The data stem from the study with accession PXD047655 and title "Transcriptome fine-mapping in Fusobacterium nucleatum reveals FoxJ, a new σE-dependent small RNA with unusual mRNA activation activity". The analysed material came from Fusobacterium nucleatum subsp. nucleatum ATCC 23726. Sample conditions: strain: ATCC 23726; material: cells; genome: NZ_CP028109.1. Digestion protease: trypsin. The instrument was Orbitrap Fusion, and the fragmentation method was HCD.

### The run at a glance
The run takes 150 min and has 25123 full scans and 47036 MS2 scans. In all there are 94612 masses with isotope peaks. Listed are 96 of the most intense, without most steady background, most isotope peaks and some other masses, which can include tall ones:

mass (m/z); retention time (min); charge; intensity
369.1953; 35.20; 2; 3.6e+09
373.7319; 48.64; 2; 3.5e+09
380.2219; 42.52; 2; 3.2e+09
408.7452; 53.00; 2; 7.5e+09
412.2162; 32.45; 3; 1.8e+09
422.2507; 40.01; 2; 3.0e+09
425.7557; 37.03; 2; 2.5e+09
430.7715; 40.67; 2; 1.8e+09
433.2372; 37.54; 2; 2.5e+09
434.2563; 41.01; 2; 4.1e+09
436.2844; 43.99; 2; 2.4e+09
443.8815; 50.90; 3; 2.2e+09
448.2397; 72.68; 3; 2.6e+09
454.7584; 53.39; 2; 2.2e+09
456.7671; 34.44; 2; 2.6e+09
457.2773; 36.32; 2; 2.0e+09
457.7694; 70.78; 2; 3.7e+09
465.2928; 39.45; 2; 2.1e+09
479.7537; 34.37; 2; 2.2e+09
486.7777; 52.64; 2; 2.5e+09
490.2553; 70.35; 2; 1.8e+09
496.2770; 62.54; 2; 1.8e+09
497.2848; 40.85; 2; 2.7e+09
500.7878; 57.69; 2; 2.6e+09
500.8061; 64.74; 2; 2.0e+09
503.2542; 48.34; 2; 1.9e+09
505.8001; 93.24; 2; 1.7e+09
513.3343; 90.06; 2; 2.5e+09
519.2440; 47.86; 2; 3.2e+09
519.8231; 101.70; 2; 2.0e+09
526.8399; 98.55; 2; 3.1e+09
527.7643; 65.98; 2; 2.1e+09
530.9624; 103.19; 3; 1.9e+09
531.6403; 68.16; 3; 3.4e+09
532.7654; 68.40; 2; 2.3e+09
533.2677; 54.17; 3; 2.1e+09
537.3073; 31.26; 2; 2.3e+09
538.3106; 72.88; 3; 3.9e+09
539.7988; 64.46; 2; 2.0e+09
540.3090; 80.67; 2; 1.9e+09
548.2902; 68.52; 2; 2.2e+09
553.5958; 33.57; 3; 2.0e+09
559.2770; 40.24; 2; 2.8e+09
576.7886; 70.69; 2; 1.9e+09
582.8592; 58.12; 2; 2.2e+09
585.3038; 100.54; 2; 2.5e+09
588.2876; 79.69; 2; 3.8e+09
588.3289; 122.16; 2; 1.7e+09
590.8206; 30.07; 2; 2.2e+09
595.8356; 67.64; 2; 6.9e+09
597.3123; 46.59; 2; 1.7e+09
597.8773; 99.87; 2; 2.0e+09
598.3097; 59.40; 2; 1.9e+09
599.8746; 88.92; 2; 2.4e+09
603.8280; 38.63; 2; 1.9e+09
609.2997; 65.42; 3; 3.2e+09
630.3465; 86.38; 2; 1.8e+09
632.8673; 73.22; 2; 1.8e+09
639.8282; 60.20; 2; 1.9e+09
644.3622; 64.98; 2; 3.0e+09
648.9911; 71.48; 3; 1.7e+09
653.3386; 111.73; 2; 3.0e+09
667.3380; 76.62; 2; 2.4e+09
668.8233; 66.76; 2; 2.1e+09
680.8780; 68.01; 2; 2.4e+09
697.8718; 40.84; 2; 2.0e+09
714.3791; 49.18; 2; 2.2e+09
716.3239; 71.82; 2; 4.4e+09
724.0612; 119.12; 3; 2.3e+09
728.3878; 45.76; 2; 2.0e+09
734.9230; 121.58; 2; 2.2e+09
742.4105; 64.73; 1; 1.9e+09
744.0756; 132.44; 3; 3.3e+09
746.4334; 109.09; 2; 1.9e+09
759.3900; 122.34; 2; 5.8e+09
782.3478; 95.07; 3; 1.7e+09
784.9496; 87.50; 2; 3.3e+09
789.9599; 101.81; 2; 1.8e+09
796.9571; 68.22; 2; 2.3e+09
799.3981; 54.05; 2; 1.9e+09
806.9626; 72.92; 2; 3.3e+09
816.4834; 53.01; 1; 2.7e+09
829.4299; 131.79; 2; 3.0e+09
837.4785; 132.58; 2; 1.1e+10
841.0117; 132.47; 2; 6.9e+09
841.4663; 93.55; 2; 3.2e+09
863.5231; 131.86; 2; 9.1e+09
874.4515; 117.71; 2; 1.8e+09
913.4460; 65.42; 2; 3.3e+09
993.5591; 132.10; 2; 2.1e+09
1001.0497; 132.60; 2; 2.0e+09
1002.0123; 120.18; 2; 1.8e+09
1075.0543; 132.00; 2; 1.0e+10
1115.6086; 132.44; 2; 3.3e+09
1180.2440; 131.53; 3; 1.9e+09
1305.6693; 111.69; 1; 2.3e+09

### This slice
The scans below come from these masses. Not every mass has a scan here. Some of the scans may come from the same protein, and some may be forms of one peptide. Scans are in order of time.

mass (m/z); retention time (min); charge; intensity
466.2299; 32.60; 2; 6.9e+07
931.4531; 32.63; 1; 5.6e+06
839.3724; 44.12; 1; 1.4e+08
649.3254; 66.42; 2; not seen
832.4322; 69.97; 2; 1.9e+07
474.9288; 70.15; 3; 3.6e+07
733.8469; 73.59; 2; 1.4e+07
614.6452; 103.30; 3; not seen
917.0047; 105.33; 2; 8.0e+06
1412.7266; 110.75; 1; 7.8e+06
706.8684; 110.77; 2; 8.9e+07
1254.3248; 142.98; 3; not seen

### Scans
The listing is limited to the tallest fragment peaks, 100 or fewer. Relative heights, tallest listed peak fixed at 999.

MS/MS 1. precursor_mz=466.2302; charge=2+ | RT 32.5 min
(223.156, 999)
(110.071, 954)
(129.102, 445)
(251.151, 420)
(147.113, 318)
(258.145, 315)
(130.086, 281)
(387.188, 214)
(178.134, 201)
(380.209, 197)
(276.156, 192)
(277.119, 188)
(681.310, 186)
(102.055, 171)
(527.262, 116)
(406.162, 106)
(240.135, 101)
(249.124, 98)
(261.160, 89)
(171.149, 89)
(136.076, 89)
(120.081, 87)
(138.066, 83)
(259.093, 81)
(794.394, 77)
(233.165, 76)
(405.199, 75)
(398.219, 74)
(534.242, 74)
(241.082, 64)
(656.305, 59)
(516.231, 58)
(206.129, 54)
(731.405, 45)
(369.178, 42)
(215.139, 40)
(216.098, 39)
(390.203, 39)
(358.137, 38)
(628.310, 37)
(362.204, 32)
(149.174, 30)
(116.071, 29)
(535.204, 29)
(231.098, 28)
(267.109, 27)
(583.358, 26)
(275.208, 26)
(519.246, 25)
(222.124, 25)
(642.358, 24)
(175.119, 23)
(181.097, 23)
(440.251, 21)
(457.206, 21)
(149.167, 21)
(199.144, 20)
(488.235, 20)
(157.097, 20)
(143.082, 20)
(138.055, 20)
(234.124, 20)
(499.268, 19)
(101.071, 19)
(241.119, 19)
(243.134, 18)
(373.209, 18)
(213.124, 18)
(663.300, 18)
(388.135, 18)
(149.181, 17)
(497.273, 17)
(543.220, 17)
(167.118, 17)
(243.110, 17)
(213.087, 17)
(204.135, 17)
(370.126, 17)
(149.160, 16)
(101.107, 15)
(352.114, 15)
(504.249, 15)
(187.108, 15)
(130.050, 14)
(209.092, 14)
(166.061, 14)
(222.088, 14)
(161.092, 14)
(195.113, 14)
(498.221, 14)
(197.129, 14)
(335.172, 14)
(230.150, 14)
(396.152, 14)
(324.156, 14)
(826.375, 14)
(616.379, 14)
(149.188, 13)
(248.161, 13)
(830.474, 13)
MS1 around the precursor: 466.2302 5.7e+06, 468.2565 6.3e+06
Best hit: HIFEEEK
Confidence in the match: 0.99
Could also be: none
What each peak is:
  147.113 y(1)+ +K
  276.156 y(2)+ +E
  405.199 y(3)+ +E
  534.242 y(4)+ +E
  681.310 y(5)+ +F
  794.394 y(6)+ +I
  251.151 b(2)+ +HI
  398.219 b(3)+ +F
  527.262 b(4)+ +E
  656.305 b(5)+ +E
  129.102 y(1)-H2O+
  130.086 y(1)-NH3+
  258.145 y(2)-H2O+
  387.188 y(3)-H2O+
  516.231 y(4)-H2O+
  663.300 y(5)-H2O+
  380.209 b(3)-H2O+
  223.156 a(2)+
  499.268 a(4)+
  628.310 a(5)+
  231.098 int(EE-CO)
  233.165 int(IF-CO)
  241.082 int(EE-H2O)
  249.124 int(FE-CO)
  259.093 int(EE)
  261.160 int(IF)
  277.119 int(FE)
  370.126 int(EEE-H2O)
  388.135 int(EEE)
  390.203 int(IFE)
  406.162 int(FEE)
  519.246 int(IFEE)
  535.204 int(FEEE)
  101.107 immonium K
  102.055 immonium E
  110.071 immonium H
  120.081 immonium F

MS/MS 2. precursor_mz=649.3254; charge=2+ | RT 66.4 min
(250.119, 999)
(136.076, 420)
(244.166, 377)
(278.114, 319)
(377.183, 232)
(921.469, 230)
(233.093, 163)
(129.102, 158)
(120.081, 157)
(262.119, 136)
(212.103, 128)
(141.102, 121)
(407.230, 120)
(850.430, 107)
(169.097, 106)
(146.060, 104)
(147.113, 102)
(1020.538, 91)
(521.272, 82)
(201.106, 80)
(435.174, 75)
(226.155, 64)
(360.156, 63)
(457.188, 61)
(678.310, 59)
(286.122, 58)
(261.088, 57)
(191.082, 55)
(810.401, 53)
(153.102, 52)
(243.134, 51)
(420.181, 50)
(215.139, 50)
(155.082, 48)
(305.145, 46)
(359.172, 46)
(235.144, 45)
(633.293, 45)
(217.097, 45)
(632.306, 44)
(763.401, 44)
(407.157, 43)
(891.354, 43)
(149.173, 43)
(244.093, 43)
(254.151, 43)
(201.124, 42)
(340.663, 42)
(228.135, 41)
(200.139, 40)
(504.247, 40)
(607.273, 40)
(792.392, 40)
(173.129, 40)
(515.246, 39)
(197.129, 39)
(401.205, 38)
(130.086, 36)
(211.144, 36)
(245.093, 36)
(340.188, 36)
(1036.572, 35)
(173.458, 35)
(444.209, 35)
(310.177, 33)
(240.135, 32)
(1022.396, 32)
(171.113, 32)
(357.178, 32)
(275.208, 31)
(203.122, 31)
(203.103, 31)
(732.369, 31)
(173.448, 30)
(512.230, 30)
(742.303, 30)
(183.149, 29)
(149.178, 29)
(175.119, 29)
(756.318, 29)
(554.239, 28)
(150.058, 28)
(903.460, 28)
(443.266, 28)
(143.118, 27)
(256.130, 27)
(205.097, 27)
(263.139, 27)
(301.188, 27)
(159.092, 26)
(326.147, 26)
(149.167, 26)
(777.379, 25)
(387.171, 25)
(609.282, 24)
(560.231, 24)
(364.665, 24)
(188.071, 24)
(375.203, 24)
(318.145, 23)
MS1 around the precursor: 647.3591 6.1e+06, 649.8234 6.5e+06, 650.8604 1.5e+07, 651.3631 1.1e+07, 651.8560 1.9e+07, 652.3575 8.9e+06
Best hit: NYVASIENYPK
Confidence in the match: 0.99
Could also be: none
What each peak is:
  147.113 y(1)+ +K
  244.166 y(2)+ +P
  407.230 y(3)+ +Y
  521.272 y(4)+ +N
  763.401 y(6)+ +IE
  850.430 y(7)+ +S
  921.469 y(8)+ +A
  1020.538 y(9)+ +V
  278.114 b(2)+ +NY
  377.183 b(3)+ +V
  777.379 b(7)+
  129.102 y(1)-H2O+
  130.086 y(1)-NH3+
  226.155 y(2)-H2O+
  504.247 y(4)-NH3+
  632.306 y(5)-H2O+
  633.293 y(5)-NH3+
  903.460 y(8)-H2O+
  261.088 b(2)-NH3+
  359.172 b(3)-H2O+
  360.156 b(3)-NH3+
  250.119 a(2)+
  143.118 int(VA-CO)
  171.113 int(VA)
  173.129 int(SI-CO)
  201.124 int(SI)
  215.139 int(IE-CO)
  235.144 int(YV-CO)
  243.134 int(IE)
  244.093 int(EN)
  263.139 int(YV)
  357.178 int(IEN)
  401.205 int(ASIE)
  407.157 int(ENY)
  444.209 int(SIEN)
  136.076 immonium Y

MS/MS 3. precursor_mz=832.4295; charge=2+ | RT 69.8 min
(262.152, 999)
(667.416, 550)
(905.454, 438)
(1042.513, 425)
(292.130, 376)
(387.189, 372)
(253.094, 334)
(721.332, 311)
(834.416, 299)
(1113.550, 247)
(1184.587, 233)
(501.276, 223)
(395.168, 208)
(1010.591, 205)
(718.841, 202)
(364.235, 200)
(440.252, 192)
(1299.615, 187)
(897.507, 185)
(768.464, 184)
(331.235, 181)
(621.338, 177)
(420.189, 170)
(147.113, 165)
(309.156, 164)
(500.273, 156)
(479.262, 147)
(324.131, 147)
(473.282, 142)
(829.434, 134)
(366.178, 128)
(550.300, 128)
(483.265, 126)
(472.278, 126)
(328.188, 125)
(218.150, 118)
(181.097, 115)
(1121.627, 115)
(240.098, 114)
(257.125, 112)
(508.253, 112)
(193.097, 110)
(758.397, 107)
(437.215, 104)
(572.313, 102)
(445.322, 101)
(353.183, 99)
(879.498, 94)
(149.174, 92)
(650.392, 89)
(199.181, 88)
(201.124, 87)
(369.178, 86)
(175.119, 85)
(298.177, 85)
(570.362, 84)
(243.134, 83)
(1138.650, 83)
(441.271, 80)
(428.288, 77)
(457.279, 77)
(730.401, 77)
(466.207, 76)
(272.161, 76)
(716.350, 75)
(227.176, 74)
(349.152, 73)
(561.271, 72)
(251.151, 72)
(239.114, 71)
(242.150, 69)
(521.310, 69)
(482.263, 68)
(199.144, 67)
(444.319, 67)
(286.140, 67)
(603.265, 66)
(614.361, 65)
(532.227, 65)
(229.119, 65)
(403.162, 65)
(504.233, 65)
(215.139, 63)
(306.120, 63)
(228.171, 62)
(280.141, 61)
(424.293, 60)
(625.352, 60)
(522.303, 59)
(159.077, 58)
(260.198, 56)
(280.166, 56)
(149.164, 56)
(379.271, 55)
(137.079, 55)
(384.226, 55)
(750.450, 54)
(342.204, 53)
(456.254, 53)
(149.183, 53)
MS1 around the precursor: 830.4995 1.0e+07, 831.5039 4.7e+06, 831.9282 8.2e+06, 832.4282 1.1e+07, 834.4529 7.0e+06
Best hit: no peptide assigned

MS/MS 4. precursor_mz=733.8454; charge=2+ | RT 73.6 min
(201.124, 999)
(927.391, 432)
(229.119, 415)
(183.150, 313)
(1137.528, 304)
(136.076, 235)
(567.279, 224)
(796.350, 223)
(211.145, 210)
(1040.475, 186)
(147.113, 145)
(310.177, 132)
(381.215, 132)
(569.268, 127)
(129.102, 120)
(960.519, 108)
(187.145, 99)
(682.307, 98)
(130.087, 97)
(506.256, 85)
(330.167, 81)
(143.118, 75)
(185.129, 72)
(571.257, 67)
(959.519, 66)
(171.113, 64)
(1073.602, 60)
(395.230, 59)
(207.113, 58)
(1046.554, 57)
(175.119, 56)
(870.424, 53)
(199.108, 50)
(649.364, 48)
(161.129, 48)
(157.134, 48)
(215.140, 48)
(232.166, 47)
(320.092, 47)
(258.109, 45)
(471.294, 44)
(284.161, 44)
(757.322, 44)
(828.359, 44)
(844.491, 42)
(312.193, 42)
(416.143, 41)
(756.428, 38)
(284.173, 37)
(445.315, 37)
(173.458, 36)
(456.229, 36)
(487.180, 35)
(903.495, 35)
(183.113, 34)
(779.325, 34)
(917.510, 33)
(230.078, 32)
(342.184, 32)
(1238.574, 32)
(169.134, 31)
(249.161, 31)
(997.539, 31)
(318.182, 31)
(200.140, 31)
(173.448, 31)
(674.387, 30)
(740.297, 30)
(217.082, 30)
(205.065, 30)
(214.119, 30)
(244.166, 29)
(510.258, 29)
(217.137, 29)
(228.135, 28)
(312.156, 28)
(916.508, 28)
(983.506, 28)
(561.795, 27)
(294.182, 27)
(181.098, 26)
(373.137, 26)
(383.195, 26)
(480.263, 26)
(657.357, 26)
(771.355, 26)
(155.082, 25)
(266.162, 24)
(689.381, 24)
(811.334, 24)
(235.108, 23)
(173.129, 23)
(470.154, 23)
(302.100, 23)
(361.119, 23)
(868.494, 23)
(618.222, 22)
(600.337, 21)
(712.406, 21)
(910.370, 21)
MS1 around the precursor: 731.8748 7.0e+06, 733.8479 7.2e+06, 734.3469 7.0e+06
Best hit: DITPLMNDGEAYK
Confidence in the match: 0.99
Could also be: none
What each peak is:
  147.113 y(1)+ +K
  310.177 y(2)+ +Y
  381.215 y(3)+ +A
  510.258 y(4)+ +E
  567.279 y(5)+ +G
  682.307 y(6)+ +D
  796.350 y(7)+ +N
  927.391 y(8)+ +M
  1040.475 y(9)+ +L
  1137.528 y(10)+ +P
  569.268 y(10)++
  1238.574 y(11)+ +T
  229.119 b(2)+ +DI
  330.167 b(3)+ +T
  129.102 y(1)-H2O+
  130.087 y(1)-NH3+
  779.325 y(7)-NH3+
  910.370 y(8)-NH3+
  312.156 b(3)-H2O+
  201.124 a(2)+
  171.113 int(TP-CO)
  181.098 int(TP-H2O)
  183.150 int(PL-CO)
  187.145 int(IT-CO)
  199.108 int(TP)
  207.113 int(AY-CO)
  211.145 int(PL)
  215.140 int(IT)
  230.078 int(ND)
  235.108 int(AY)
  258.109 int(GEA)
  294.182 int(ITP-H2O)
  302.100 int(DGE)
  312.193 int(ITP)
  342.184 int(PLM)
  361.119 int(MND)
  373.137 int(DGEA)
  416.143 int(NDGE)
  456.229 int(PLMN)
  571.257 int(PLMND)
  136.076 immonium Y

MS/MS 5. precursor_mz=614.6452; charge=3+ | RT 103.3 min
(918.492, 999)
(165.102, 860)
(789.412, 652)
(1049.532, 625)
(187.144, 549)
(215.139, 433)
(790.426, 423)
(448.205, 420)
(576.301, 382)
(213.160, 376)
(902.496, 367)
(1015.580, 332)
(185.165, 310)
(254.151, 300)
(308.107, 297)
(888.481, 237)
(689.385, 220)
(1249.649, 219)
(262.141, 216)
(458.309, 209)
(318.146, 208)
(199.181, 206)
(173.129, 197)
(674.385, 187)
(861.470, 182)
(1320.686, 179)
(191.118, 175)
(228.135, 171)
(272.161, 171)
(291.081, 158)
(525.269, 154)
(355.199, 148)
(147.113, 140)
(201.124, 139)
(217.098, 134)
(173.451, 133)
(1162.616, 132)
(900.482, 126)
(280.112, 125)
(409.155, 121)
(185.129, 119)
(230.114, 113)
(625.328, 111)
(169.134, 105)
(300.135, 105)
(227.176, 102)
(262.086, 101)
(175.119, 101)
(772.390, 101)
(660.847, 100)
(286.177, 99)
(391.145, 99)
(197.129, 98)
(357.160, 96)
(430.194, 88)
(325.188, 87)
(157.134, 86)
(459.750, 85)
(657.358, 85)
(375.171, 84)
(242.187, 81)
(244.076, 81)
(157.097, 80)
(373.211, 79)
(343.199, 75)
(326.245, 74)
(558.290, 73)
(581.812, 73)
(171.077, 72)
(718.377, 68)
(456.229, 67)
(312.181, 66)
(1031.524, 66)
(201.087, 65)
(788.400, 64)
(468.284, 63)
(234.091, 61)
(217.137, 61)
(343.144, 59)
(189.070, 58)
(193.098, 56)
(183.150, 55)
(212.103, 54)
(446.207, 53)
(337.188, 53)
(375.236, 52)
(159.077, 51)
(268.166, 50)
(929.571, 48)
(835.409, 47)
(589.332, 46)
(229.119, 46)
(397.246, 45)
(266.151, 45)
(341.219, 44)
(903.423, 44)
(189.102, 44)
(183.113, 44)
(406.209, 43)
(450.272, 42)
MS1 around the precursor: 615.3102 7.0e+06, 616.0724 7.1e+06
Best hit: FC[Carbamidomethyl]TLASLMGATLKGEDK
Confidence in the match: 0.99
Could also be: none
What each peak is:
  147.113 y(1)+ +K
  262.141 y(2)+ +D
  448.205 y(4)+ +GE
  576.301 y(5)+ +K
  689.385 y(6)+ +L
  790.426 y(7)+ +T
  861.470 y(8)+ +A
  918.492 y(9)+ +G
  459.750 y(9)++
  1049.532 y(10)+ +M
  525.269 y(10)++
  1162.616 y(11)+ +L
  581.812 y(11)++
  1249.649 y(12)+ +S
  625.328 y(12)++
  1320.686 y(13)+ +A
  660.847 y(13)++
  308.107 b(2)+ +FC[Carbamidomethyl]
  409.155 b(3)+ +T
  430.194 y(4)-H2O+
  558.290 y(5)-H2O+
  900.482 y(9)-H2O+
  1031.524 y(10)-H2O+
  391.145 b(3)-H2O+
  280.112 a(2)+
  212.103 int(GAT-H2O)
  230.114 int(GAT)
  254.151 int(LAS-H2O)
  268.166 int(TLA-H2O)
  272.161 int(LAS)
  286.177 int(TLA)
  343.199 int(GATL)
  357.160 int(C[Carbamidomethyl]TL-H2O)
  373.211 int(TLAS)
  375.171 int(C[Carbamidomethyl]TL)
  446.207 int(C[Carbamidomethyl]TLA)

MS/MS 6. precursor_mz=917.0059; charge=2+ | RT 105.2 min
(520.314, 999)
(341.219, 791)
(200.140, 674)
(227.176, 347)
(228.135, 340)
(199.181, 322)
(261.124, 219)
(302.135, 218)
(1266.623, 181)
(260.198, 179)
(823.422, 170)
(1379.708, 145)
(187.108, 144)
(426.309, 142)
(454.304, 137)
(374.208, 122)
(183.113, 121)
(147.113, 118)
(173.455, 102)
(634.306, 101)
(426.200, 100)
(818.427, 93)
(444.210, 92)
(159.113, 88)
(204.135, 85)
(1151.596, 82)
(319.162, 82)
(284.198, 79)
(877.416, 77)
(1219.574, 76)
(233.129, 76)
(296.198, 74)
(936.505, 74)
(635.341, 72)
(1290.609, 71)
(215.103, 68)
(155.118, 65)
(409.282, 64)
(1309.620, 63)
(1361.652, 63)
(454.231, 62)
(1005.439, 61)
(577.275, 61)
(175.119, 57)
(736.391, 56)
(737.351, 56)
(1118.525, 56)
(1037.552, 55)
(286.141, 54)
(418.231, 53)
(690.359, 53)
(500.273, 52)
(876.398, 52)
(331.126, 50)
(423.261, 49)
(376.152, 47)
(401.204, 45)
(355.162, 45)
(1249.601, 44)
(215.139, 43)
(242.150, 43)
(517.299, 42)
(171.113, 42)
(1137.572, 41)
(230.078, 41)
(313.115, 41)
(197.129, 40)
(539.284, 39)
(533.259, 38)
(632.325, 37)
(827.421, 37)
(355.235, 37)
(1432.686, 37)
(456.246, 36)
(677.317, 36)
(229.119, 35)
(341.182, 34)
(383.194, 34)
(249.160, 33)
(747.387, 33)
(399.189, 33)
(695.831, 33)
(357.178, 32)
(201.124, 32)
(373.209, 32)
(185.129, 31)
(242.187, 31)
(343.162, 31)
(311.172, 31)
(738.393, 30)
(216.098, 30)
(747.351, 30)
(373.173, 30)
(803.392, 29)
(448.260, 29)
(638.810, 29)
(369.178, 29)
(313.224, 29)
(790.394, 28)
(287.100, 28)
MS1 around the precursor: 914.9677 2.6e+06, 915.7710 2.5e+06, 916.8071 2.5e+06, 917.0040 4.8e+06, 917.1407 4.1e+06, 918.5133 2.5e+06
Best hit: ILNIIDNTLSTDPYIK
Confidence in the match: 0.99
Could also be: none
What each peak is:
  147.113 y(1)+ +K
  260.198 y(2)+ +I
  423.261 y(3)+ +Y
  520.314 y(4)+ +P
  635.341 y(5)+ +D
  736.391 y(6)+ +T
  823.422 y(7)+ +S
  936.505 y(8)+ +L
  1037.552 y(9)+ +T
  1151.596 y(10)+ +N
  1266.623 y(11)+ +D
  1379.708 y(12)+ +I
  690.359 y(12)++
  227.176 b(2)+ +IL
  341.219 b(3)+ +N
  454.304 b(4)+ +I
  242.187 y(2)-H2O+
  1249.601 y(11)-NH3+
  738.393 y(13)-NH3++
  199.181 a(2)+
  313.224 a(3)+
  426.309 a(4)+
  183.113 int(LS-H2O)
  197.129 int(TL-H2O)
  200.140 int(LN-CO)
  201.124 int(LS)
  215.139 int(TL)
  216.098 int(NT)
  228.135 int(LN)
  229.119 int(ID)
  230.078 int(DN)
  233.129 int(PY-CO)
  261.124 int(PY)
  313.115 int(DNT-H2O)
  331.126 int(DNT)
  343.162 int(IDN)
  374.208 int(PYI)
  376.152 int(DPY)
  444.210 int(IDNT)
  456.246 int(NIID)
Probable co-eluting peptide: SVDVAAATLEEDDQELK/2 at m/z 916.94, with b(2)+ 187.108, b(3)+ 302.135, b(4)+ 401.204, y(4)+ 517.299, y(5)+ 632.325, y(6)+ 747.351, y(7)+ 876.398, y(8)+ 1005.439, y(9)+ 1118.525, y(10)+ 1219.574, y(11)+ 1290.609, y(12)+ 1361.652, y(13)+ 1432.686

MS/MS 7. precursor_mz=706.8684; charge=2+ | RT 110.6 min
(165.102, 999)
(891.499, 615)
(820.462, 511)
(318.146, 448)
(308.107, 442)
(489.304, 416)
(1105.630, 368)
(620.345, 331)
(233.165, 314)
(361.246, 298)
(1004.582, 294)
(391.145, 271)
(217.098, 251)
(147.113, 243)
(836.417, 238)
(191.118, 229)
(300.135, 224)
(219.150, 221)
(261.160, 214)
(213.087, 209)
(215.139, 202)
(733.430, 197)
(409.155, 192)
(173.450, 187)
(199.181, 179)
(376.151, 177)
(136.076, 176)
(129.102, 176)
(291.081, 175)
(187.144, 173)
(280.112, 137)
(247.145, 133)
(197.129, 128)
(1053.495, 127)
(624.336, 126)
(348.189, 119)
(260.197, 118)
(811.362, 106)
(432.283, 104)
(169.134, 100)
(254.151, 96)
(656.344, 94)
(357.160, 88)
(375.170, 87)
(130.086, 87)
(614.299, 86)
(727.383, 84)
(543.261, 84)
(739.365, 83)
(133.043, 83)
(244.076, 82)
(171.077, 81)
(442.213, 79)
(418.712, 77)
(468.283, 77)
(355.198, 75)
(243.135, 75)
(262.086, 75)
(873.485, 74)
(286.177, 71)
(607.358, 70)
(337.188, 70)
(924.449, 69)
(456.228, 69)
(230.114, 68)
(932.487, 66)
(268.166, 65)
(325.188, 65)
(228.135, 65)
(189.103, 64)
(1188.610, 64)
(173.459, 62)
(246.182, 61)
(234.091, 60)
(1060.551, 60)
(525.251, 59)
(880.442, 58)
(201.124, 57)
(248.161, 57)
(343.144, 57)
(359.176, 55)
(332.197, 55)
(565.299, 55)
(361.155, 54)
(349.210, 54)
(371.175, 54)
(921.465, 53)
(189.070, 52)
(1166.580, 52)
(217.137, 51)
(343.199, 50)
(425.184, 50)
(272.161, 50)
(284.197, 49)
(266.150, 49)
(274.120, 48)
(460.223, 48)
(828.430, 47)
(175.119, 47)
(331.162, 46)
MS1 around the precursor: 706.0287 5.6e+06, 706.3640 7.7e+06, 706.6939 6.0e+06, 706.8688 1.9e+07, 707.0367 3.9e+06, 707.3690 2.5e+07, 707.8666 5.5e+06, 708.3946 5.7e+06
Against scan 5, this peptide measures about 429.19 Da lighter. The peaks in common include scan 5's b(2)+, b(3)+ and y(1)+. Shifted by that mass: that scan's y(6)+ to 260.197 (y(2)+ here), y(8)+ to 432.283 (y(4)+ here), y(9)+ to 489.304 (y(5)+ here), y(10)+ to 620.345 (y(6)+ here), y(11)+ to 733.430 (y(7)+ here).
Best hit: FC[Carbamidomethyl]TLASLMGATLK
Confidence in the match: 0.99
Could also be: none
What each peak is:
  147.113 y(1)+ +K
  260.197 y(2)+ +L
  361.246 y(3)+ +T
  432.283 y(4)+ +A
  489.304 y(5)+ +G
  620.345 y(6)+ +M
  733.430 y(7)+ +L
  820.462 y(8)+ +S
  891.499 y(9)+ +A
  1004.582 y(10)+ +L
  1105.630 y(11)+ +T
  308.107 b(2)+ +FC[Carbamidomethyl]
  409.155 b(3)+ +T
  129.102 y(1)-H2O+
  130.086 y(1)-NH3+
  873.485 y(9)-H2O+
  624.336 y(12)-H2O++
  391.145 b(3)-H2O+
  280.112 a(2)+
  230.114 int(GAT)
  254.151 int(LAS-H2O)
  268.166 int(TLA-H2O)
  272.161 int(LAS)
  286.177 int(TLA)
  343.199 int(GATL)
  357.160 int(C[Carbamidomethyl]TL-H2O)
  361.155 int(MGAT)
  375.170 int(C[Carbamidomethyl]TL)
  133.043 immonium C(cam)

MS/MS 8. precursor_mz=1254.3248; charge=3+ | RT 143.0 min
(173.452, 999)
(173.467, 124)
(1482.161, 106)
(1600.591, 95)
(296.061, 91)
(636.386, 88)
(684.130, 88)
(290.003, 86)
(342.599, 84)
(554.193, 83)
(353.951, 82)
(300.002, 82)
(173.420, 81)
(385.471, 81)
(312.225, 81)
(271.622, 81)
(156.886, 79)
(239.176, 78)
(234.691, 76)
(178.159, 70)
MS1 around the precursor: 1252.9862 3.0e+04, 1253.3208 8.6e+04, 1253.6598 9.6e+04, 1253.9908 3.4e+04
Best hit: none found

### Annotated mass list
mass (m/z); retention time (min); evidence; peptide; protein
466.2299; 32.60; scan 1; HIFEEEK; hslO
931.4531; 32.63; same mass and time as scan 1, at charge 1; HIFEEEK; hslO
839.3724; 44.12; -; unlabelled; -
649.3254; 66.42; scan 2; NYVASIENYPK; apt
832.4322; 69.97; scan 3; unlabelled; -
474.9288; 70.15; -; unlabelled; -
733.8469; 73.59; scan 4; DITPLMNDGEAYK; apt
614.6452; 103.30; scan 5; FC[Carbamidomethyl]TLASLMGATLKGEDK; hslO
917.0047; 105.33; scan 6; ILNIIDNTLSTDPYIK; ATPase/histidine kinase/DNA gyrase B/HSP90 domain protein (D5RC37)
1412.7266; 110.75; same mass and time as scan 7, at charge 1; FC[Carbamidomethyl]TLASLMGATLK; hslO
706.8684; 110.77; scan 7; FC[Carbamidomethyl]TLASLMGATLK; hslO
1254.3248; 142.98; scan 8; unlabelled; -

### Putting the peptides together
- Scans 1, 5 and 7: 3 peptides of Chaperonin HslO (hslO, D5RF94). These scans cover residues 43-59 and 253-259 of its 285 residues.
- Scans 2 and 4: 2 peptides of Adenine phosphoribosyltransferase (apt, Q8RDM9). These scans cover residues 5-15 and 22-34 of its 170 residues.